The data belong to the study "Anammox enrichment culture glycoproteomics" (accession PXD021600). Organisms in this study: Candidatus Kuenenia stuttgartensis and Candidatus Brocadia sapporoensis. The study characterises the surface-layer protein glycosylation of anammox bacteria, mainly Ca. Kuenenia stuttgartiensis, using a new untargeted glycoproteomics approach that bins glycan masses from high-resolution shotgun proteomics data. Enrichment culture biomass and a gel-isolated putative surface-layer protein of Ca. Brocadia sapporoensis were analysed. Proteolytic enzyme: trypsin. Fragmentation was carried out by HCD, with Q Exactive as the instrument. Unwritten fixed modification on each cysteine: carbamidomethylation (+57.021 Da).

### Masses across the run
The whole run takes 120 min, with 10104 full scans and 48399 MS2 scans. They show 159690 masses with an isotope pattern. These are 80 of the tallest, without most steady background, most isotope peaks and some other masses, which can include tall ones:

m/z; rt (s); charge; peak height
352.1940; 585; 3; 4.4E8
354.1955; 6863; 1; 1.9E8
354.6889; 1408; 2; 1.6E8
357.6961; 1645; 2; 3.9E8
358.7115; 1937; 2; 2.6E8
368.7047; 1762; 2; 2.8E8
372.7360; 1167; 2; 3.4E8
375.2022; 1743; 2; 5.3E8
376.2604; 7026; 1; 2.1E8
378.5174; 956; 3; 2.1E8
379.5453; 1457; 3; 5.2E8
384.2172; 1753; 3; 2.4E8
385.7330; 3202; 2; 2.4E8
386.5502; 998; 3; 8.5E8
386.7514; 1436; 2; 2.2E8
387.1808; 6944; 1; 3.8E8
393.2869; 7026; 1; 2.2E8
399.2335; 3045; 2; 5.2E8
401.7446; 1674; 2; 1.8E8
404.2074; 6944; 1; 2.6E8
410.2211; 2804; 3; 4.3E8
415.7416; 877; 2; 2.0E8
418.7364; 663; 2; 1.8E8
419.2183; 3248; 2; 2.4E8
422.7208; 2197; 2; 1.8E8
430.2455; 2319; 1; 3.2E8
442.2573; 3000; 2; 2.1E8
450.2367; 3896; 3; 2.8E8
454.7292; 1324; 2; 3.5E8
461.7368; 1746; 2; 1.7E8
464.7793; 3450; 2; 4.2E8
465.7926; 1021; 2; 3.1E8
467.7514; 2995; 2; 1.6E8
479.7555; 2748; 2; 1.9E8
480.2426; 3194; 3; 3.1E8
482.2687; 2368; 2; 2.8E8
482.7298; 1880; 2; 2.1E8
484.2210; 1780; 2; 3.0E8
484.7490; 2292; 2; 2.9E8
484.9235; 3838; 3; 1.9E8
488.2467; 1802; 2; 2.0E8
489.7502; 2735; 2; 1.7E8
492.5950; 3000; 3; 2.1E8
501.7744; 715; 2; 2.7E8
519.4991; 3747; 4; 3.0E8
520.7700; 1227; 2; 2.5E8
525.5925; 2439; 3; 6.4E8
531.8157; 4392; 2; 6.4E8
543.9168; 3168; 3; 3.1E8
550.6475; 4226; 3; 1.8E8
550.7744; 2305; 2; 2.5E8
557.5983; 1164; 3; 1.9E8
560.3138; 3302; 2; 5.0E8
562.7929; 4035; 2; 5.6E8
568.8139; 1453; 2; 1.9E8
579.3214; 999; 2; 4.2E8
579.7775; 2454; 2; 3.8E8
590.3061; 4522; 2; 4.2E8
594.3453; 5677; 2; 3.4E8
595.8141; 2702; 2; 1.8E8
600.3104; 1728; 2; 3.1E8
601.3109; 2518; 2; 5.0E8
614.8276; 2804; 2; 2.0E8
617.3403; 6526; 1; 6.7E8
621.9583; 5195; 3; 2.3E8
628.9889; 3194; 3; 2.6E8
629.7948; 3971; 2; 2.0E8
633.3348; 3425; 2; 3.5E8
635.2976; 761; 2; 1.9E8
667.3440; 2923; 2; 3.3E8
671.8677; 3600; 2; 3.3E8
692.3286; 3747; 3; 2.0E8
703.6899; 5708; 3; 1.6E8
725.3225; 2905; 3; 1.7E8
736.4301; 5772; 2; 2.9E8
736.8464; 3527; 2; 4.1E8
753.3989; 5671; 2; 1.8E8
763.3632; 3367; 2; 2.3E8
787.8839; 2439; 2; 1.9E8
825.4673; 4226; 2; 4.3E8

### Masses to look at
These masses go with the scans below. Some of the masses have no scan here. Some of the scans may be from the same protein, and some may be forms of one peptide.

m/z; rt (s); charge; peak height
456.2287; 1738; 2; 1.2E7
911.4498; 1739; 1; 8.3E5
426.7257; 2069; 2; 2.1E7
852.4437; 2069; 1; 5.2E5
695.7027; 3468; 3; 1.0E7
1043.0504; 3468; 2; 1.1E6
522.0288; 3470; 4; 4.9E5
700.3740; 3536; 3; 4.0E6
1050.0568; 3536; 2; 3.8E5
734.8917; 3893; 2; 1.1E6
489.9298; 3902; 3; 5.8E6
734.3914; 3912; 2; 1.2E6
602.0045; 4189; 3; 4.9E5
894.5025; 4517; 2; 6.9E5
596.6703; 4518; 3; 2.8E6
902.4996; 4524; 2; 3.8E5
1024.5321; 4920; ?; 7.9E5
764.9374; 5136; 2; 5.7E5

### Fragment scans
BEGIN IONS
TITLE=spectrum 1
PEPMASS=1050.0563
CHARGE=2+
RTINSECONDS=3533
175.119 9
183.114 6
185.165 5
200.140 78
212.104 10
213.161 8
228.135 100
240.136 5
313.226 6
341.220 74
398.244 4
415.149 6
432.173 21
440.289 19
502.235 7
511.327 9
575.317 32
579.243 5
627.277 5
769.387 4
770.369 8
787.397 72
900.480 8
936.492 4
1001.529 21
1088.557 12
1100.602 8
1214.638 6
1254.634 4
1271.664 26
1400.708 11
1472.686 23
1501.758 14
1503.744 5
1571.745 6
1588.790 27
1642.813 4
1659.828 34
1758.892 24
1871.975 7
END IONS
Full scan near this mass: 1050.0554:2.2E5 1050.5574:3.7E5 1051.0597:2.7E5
Peptide: NIIVASTEGNVTIPDR(me)EEK [low] / NIIVASTEGNVTIPDRE(me)EK [very low] / NIIVASTEGNVTIPDREE(me)K [very low]
Too few site-determining ions to place the modification firmly.
Source protein: Uncharacterized protein (KsCSTR_14300, Q1Q1A6, Kuenenia stuttgartiensis)
Interpreted peaks for the leading candidate:
575.317,y4
787.397,y6
900.480,y7
1001.529,y8
1100.602,y9
1214.638,y10
1271.664,y11
1400.708,y12
1501.758,y13
1588.790,y14
1659.828,y15
1758.892,y16
1871.975,y17
936.492,y17^2
228.135,b2
341.220,b3
440.289,b4
511.327,b5
769.387,y6-H2O
770.369,y6-NH3
1254.634,y11-NH3
200.140,a2
313.226,a3
185.165,int(IV-CO)
213.161,int(IV)

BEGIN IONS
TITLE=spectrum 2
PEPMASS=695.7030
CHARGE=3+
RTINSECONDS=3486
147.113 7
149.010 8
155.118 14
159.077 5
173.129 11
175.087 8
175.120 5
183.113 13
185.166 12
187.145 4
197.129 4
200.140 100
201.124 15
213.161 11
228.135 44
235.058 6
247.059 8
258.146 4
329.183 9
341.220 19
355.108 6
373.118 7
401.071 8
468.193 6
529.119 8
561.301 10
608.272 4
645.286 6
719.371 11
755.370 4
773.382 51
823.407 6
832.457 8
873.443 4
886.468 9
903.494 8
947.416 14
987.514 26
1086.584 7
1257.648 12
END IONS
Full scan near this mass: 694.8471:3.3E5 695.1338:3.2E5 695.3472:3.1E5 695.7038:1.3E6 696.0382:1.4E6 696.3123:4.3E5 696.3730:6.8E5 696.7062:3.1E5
Peptide: NIIVASTEGNVTIPDREEK [high]
Source protein: Uncharacterized protein (KsCSTR_14300, Q1Q1A6, Kuenenia stuttgartiensis)
Interpreted peaks:
147.113,y1
561.301,y4
773.382,y6
886.468,y7
987.514,y8
1086.584,y9
1257.648,y11
823.407,y15^2
228.135,b2
341.220,b3
258.146,y2-H2O
755.370,y6-H2O
200.140,a2
159.077,int(AS)
173.129,int(VT-CO)
183.113,int(VT-H2O)
185.166,int(IV-CO)
201.124,int(VT)
213.161,int(IV)

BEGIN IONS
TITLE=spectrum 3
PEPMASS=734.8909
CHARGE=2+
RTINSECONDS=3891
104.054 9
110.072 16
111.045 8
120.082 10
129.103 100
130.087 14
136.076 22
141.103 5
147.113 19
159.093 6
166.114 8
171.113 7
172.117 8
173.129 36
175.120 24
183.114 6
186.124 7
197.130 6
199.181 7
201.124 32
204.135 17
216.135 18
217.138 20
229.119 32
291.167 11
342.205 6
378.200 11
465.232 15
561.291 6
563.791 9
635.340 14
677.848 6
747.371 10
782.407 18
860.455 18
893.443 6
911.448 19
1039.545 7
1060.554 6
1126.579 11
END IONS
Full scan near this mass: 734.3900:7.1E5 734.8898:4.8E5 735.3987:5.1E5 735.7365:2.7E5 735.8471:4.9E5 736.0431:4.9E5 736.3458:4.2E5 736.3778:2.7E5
Peptide: IDLSKEFGLSSSGK isolated at M+1 [high]
Source protein: Uncharacterized protein (KsCSTR_14300, Q1Q1A6, Kuenenia stuttgartiensis)
Interpreted peaks:
147.113,y1
204.135,y2
291.167,y3
378.200,y4
465.232,y5
635.340,y7
782.407,y8
911.448,y9
1039.545,y10
1126.579,y11
563.791,y11^2
677.848,y13^2
229.119,b2
342.205,b3
129.103,y1-H2O
130.087,y1-NH3
186.124,y2-H2O
561.291,y6-NH3
893.443,y9-H2O
201.124,a2
171.113,int(GL)
216.135,int(SK)
120.082,imm(F)

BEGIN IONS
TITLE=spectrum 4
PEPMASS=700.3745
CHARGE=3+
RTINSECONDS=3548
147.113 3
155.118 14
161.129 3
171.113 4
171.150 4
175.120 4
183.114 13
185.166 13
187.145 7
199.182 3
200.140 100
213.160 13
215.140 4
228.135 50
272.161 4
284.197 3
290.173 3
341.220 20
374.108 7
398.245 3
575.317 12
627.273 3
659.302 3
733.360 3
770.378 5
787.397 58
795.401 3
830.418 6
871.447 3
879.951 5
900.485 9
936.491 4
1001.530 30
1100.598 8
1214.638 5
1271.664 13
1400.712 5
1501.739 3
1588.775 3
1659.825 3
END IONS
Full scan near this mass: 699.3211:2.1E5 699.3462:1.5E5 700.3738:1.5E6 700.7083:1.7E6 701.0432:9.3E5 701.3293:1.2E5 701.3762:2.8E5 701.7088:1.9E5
Relative to scan 2, this peptide measures about 14.01 Da heavier. Recurring here: scan 2's b2, b3 and y1. Moved by the same mass: scan 2's y4 to 575.317, y6 to 787.397, y7 to 900.485, y8 to 1001.530, y9 to 1100.598.
Peptide: NIIVASTEGNVTIPDREE(me)K [medium]
Source protein: Uncharacterized protein (KsCSTR_14300, Q1Q1A6, Kuenenia stuttgartiensis), if the peptide is right
Interpreted peaks:
147.113,y1
290.173,y2
575.317,y4
787.397,y6
900.485,y7
1001.530,y8
1100.598,y9
1214.638,y10
1271.664,y11
1400.712,y12
1588.775,y14
1659.825,y15
830.418,y15^2
879.951,y16^2
936.491,y17^2
228.135,b2
341.220,b3
272.161,y2-H2O
770.378,y6-NH3
200.140,a2
171.113,int(VA)
185.166,int(IV-CO)
187.145,int(TI-CO)
213.160,int(IV)
215.140,int(TI)
284.197,int(IVA)

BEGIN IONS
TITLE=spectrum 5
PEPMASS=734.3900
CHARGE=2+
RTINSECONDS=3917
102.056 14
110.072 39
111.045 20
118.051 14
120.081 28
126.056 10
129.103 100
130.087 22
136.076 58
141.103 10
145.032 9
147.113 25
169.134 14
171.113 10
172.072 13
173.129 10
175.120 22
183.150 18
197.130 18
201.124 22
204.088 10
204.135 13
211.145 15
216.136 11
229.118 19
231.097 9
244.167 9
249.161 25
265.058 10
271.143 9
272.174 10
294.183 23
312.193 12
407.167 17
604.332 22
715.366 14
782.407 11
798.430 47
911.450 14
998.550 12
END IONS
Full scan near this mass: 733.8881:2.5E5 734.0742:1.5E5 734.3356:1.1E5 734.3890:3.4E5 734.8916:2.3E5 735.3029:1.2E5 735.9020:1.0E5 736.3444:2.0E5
Peptide: IDLSKEFGLSSSGK [fairly high]
Source protein: Uncharacterized protein (KsCSTR_14300, Q1Q1A6, Kuenenia stuttgartiensis)
Interpreted peaks:
147.113,y1
204.135,y2
782.407,y8
911.450,y9
229.118,b2
129.103,y1-H2O
130.087,y1-NH3
201.124,a2
102.056,imm(E)
120.081,imm(F)

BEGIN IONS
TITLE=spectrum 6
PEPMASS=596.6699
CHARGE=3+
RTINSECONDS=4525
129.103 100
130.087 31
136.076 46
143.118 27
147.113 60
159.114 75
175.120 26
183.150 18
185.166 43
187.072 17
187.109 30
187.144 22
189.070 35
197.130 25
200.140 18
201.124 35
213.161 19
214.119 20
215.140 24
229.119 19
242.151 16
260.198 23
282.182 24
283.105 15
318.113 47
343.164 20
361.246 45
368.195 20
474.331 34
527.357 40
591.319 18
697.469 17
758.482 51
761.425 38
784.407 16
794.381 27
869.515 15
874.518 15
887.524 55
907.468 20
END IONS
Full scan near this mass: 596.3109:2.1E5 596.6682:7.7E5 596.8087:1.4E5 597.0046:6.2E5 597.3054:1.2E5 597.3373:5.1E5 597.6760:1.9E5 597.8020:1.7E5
Peptide: MKNVELSVEGNILTIK [fairly high]
Source protein: Uncharacterized protein (KsCSTR_14300, Q1Q1A6, Kuenenia stuttgartiensis)
Interpreted peaks:
147.113,y1
260.198,y2
361.246,y3
474.331,y4
758.482,y7
887.524,y8
129.103,y1-H2O
130.087,y1-NH3
869.515,y8-H2O
784.407,b7-H2O
343.164,int(NVE)

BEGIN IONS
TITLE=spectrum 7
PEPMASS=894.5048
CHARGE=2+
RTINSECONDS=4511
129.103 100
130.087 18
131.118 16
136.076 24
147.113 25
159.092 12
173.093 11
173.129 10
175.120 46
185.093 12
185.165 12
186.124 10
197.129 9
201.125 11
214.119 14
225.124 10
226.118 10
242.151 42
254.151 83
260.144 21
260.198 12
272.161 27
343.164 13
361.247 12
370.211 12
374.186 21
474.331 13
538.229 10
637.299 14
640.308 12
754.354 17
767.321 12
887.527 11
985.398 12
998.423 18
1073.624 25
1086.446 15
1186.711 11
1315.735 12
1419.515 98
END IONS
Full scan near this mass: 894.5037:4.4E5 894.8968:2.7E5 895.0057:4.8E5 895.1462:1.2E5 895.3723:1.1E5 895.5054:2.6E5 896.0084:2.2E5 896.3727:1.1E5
Same neutral mass as scan 6, in a different charge state and at about the same time. Recurring here: that scan's y1, y2, y3, y4 and y8.
Peptide: MKNVELSVEGNILTIK [high]
Source protein: Uncharacterized protein (KsCSTR_14300, Q1Q1A6, Kuenenia stuttgartiensis)
Interpreted peaks:
147.113,y1
260.198,y2
361.247,y3
474.331,y4
887.527,y8
1073.624,y10
1186.711,y11
260.144,b2
374.186,b3
129.103,y1-H2O
130.087,y1-NH3
343.164,int(NVE)

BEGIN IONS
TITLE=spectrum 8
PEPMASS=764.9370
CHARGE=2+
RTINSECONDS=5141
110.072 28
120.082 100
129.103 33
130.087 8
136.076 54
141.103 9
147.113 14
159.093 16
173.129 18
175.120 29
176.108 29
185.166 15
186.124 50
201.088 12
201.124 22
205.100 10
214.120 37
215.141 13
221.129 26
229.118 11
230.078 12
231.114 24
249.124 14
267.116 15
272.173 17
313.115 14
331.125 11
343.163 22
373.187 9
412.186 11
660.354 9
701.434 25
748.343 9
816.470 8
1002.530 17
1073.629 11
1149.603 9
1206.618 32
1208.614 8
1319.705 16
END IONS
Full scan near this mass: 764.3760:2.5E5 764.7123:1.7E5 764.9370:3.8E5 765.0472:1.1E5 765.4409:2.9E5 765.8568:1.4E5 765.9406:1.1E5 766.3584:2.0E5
Peptide: NVELSVEGNILTIK [fairly high]
Source protein: Uncharacterized protein (KsCSTR_14300, Q1Q1A6, Kuenenia stuttgartiensis)
Interpreted peaks:
147.113,y1
1073.629,y10
214.120,b2
343.163,b3
129.103,y1-H2O
130.087,y1-NH3
186.124,a2

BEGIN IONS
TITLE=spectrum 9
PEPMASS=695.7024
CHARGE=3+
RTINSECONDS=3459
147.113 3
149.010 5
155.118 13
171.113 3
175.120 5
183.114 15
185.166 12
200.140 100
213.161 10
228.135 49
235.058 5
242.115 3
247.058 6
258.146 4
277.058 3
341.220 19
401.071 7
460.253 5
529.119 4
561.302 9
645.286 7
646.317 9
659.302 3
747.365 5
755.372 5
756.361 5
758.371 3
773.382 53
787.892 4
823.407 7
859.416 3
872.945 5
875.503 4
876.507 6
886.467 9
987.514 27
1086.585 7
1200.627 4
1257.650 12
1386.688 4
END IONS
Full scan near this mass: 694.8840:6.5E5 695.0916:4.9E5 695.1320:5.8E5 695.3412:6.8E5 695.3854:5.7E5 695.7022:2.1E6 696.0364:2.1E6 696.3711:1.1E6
The same precursor as scan 2 and at about the same time. Recurring here: that scan's y1, y4, y6, y7, y8, y9, y11 and y15^2.
Peptide: NIIVASTEGNVTIPDREEK [high]
Source protein: Uncharacterized protein (KsCSTR_14300, Q1Q1A6, Kuenenia stuttgartiensis)
Interpreted peaks:
147.113,y1
561.302,y4
773.382,y6
886.467,y7
987.514,y8
1086.585,y9
1200.627,y10
1257.650,y11
1386.688,y12
787.892,y14^2
823.407,y15^2
872.945,y16^2
228.135,b2
341.220,b3
258.146,y2-H2O
659.302,y5-NH3
755.372,y6-H2O
756.361,y6-NH3
200.140,a2
171.113,int(VA)
185.166,int(IV-CO)
213.161,int(IV)

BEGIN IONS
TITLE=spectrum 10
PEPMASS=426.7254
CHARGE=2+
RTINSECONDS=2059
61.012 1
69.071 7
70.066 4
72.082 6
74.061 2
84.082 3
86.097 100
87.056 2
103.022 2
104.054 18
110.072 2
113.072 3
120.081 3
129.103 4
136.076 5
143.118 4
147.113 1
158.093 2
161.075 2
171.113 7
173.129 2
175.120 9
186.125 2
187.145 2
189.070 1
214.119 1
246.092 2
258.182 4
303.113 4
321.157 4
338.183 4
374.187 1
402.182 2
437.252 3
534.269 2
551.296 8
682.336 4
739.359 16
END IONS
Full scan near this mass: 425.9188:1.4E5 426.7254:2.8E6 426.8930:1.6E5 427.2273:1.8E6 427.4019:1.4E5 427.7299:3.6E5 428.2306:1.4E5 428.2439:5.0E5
Peptide: IGMNVYR [high]
Source protein: Uncharacterized protein (KsCSTR_14300, Q1Q1A6, Kuenenia stuttgartiensis)
Interpreted peaks:
175.120,y1
338.183,y2
437.252,y3
551.296,y4
682.336,y5
739.359,y6
171.113,b2
158.093,y1-NH3
321.157,y2-NH3
534.269,y4-NH3
143.118,a2
161.075,int(GM-CO)
186.125,int(NV-CO)
189.070,int(GM)
214.119,int(NV)
246.092,int(MN)
303.113,int(GMN)
402.182,int(GMNV)
72.082,imm(V)
86.097,imm(L/I)
87.056,imm(N)
104.054,imm(M)
136.076,imm(Y)

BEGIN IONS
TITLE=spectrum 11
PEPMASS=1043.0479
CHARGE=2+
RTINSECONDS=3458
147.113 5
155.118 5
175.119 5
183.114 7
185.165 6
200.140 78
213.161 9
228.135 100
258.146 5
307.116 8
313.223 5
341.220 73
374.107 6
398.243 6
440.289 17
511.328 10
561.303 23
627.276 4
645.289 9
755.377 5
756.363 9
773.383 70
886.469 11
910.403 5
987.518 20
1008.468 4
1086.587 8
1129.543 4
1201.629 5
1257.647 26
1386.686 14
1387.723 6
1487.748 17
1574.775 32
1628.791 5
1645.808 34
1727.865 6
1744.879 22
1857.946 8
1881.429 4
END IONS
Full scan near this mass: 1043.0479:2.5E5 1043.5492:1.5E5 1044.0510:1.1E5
The same neutral mass as scan 9, at another charge and at about the same time. The peaks in common include that scan's y1, y4, y6, y7, y8, y9, y11 and y12.
Peptide: NIIVASTEGNVTIPDREEK [high]
Source protein: Uncharacterized protein (KsCSTR_14300, Q1Q1A6, Kuenenia stuttgartiensis)
Interpreted peaks:
147.113,y1
561.303,y4
773.383,y6
886.469,y7
987.518,y8
1086.587,y9
1257.647,y11
1386.686,y12
1487.748,y13
1574.775,y14
1645.808,y15
1744.879,y16
1857.946,y17
228.135,b2
341.220,b3
440.289,b4
511.328,b5
258.146,y2-H2O
755.377,y6-H2O
756.363,y6-NH3
1628.791,y15-NH3
1727.865,y16-NH3
200.140,a2
313.223,a3
185.165,int(IV-CO)
213.161,int(IV)
627.276,int(PDREE)

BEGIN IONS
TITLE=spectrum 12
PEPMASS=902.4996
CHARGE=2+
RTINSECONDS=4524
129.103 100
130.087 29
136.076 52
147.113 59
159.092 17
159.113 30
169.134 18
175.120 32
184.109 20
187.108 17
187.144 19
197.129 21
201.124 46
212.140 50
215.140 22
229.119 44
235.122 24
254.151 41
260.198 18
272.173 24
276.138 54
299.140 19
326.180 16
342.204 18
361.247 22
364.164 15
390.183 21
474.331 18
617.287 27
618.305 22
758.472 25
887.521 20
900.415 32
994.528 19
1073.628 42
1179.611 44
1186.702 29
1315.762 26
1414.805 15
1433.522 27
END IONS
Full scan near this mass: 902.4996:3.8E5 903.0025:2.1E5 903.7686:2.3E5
Against scan 7, this peptide measures about 15.99 Da heavier. Recurring here: scan 7's y1, y2, y3, y4, y8, y10 and y11. Shifted by that mass: scan 7's b2 to 276.138, b3 to 390.183.
Peptide: M(ox)KNVELSVEGNILTIK [high]
Source protein: Uncharacterized protein (KsCSTR_14300, Q1Q1A6, Kuenenia stuttgartiensis)
Interpreted peaks:
147.113,y1
260.198,y2
361.247,y3
474.331,y4
758.472,y7
887.521,y8
1073.628,y10
1186.702,y11
1315.762,y12
1414.805,y13
276.138,b2
390.183,b3
129.103,y1-H2O
130.087,y1-NH3
212.140,b2-CH4SO
342.204,int(VEL)

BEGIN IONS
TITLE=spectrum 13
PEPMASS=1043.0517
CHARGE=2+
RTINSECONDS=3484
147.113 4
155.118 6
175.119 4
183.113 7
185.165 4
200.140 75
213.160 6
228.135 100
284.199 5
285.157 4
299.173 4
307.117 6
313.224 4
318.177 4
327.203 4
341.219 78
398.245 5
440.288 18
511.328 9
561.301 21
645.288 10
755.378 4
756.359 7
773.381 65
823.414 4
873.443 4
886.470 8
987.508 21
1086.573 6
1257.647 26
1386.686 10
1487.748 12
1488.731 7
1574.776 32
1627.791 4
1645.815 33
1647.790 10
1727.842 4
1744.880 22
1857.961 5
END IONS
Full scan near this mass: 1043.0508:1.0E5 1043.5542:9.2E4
Same neutral mass as scan 2, at another charge and at about the same time. Recurring here: that scan's y1, y4, y6, y7, y8, y9, y11 and y15^2.
Peptide: NIIVASTEGNVTIPDREEK [high]
Source protein: Uncharacterized protein (KsCSTR_14300, Q1Q1A6, Kuenenia stuttgartiensis)
Interpreted peaks:
147.113,y1
561.301,y4
773.381,y6
886.470,y7
987.508,y8
1086.573,y9
1257.647,y11
1386.686,y12
1487.748,y13
1574.776,y14
1645.815,y15
823.414,y15^2
1744.880,y16
1857.961,y17
228.135,b2
341.219,b3
440.288,b4
511.328,b5
755.378,y6-H2O
756.359,y6-NH3
1627.791,y15-H2O
1727.842,y16-NH3
200.140,a2
313.224,a3
185.165,int(IV-CO)
213.160,int(IV)
284.199,int(IVA)

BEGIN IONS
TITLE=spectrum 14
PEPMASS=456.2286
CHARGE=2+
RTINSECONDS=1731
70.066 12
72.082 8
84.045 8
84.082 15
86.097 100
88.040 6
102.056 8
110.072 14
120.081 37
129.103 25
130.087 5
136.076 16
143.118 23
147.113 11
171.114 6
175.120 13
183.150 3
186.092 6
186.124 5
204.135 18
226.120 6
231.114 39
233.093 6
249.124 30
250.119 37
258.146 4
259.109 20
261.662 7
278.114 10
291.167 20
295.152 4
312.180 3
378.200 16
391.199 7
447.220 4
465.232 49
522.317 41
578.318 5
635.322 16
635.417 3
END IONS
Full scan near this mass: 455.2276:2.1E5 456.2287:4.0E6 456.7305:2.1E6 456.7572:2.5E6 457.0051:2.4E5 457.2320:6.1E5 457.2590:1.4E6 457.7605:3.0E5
Peptide: EFGLSSSGK [high]
Source protein: Uncharacterized protein (KsCSTR_14300, Q1Q1A6, Kuenenia stuttgartiensis)
Interpreted peaks:
147.113,y1
204.135,y2
291.167,y3
378.200,y4
465.232,y5
578.318,y6
447.220,b4
129.103,y1-H2O
130.087,y1-NH3
186.124,y2-H2O
259.109,b2-H2O
102.056,a1
249.124,a2
143.118,int(GL-CO)
171.114,int(GL)
258.146,int(GLS)
84.045,imm(E-H2O)
84.082,imm(K-NH3)
86.097,imm(L/I)
120.081,imm(F)

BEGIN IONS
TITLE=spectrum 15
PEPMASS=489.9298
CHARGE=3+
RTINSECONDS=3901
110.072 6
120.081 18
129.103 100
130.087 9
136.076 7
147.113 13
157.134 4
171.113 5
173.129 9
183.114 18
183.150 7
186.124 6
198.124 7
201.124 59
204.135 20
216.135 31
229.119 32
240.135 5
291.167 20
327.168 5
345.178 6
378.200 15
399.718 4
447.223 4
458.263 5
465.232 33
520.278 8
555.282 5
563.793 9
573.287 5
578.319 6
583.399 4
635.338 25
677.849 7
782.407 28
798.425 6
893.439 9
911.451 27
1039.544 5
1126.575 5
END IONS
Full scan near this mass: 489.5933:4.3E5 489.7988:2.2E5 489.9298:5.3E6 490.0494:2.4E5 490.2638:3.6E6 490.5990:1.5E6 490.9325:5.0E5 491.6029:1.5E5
Same neutral mass as scan 5, at another charge and at about the same time. The peaks in common include scan 5's b2, y1, y2, y8 and y9.
Peptide: IDLSKEFGLSSSGK [high]
Source protein: Uncharacterized protein (KsCSTR_14300, Q1Q1A6, Kuenenia stuttgartiensis)
Interpreted peaks:
147.113,y1
204.135,y2
291.167,y3
378.200,y4
465.232,y5
578.319,y6
635.338,y7
782.407,y8
911.451,y9
1039.544,y10
520.278,y10^2
1126.575,y11
563.793,y11^2
677.849,y13^2
229.119,b2
129.103,y1-H2O
130.087,y1-NH3
186.124,y2-H2O
447.223,y5-H2O
893.439,y9-H2O
555.282,y11-NH3^2
201.124,a2
171.113,int(GL)
198.124,int(SK-H2O)
216.135,int(SK)
327.168,int(SKE-H2O)
345.178,int(SKE)
458.263,int(LSKE)
120.081,imm(F)

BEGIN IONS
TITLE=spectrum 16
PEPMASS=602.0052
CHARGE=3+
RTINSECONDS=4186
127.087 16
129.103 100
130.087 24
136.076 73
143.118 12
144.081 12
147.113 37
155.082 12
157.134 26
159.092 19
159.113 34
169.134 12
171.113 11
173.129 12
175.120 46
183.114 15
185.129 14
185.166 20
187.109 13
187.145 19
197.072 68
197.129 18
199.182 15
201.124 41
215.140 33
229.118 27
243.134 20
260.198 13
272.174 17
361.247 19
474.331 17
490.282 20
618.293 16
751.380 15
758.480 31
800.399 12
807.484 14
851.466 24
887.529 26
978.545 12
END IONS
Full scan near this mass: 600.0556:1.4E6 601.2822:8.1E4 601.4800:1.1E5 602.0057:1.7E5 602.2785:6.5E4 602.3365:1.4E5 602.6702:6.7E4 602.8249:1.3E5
The same neutral mass as scan 12, at another charge, but 6 min earlier. Recurring here: scan 12's y1, y2, y3, y4, y7 and y8.
Peptide: M(ox)KNVELSVEGNILTIK [fairly high]
Source protein: Uncharacterized protein (KsCSTR_14300, Q1Q1A6, Kuenenia stuttgartiensis)
Interpreted peaks:
147.113,y1
260.198,y2
361.247,y3
474.331,y4
758.480,y7
887.529,y8
618.293,b5
129.103,y1-H2O
130.087,y1-NH3
800.399,b7-H2O

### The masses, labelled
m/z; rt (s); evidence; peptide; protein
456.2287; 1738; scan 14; EFGLSSSGK; Uncharacterized protein (Q1Q1A6)
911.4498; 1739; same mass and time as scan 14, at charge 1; EFGLSSSGK; Uncharacterized protein (Q1Q1A6)
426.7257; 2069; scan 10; IGMNVYR; Uncharacterized protein (Q1Q1A6)
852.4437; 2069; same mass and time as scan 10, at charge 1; IGMNVYR; Uncharacterized protein (Q1Q1A6)
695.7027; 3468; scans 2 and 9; NIIVASTEGNVTIPDREEK; Uncharacterized protein (Q1Q1A6)
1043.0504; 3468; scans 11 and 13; NIIVASTEGNVTIPDREEK; Uncharacterized protein (Q1Q1A6)
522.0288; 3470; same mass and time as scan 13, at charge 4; NIIVASTEGNVTIPDREEK; Uncharacterized protein (Q1Q1A6)
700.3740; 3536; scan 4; NIIVASTEGNVTIPDREE(me)K (uncertain); Uncharacterized protein (Q1Q1A6), if the peptide is right
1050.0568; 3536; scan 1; NIIVASTEGNVTIPDR(me)EEK (site uncertain); Uncharacterized protein (Q1Q1A6)
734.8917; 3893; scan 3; IDLSKEFGLSSSGK isolated at M+1; Uncharacterized protein (Q1Q1A6)
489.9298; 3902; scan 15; IDLSKEFGLSSSGK; Uncharacterized protein (Q1Q1A6)
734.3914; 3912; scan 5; IDLSKEFGLSSSGK; Uncharacterized protein (Q1Q1A6)
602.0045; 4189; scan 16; M(ox)KNVELSVEGNILTIK; Uncharacterized protein (Q1Q1A6)
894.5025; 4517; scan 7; MKNVELSVEGNILTIK; Uncharacterized protein (Q1Q1A6)
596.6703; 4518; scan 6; MKNVELSVEGNILTIK; Uncharacterized protein (Q1Q1A6)
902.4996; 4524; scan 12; M(ox)KNVELSVEGNILTIK; Uncharacterized protein (Q1Q1A6)
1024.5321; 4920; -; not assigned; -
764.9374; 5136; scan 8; NVELSVEGNILTIK; Uncharacterized protein (Q1Q1A6)

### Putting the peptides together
- Scans 1, 2, 3, 5, 6, 7, 8, 9, 10, 11, 12, 13, 14, 15 and 16: 6 peptides of Uncharacterized protein (KsCSTR_14300, Q1Q1A6, Kuenenia stuttgartiensis). These scans cover residues 1-56 of its 60 residues. Scan 4 may belong here too.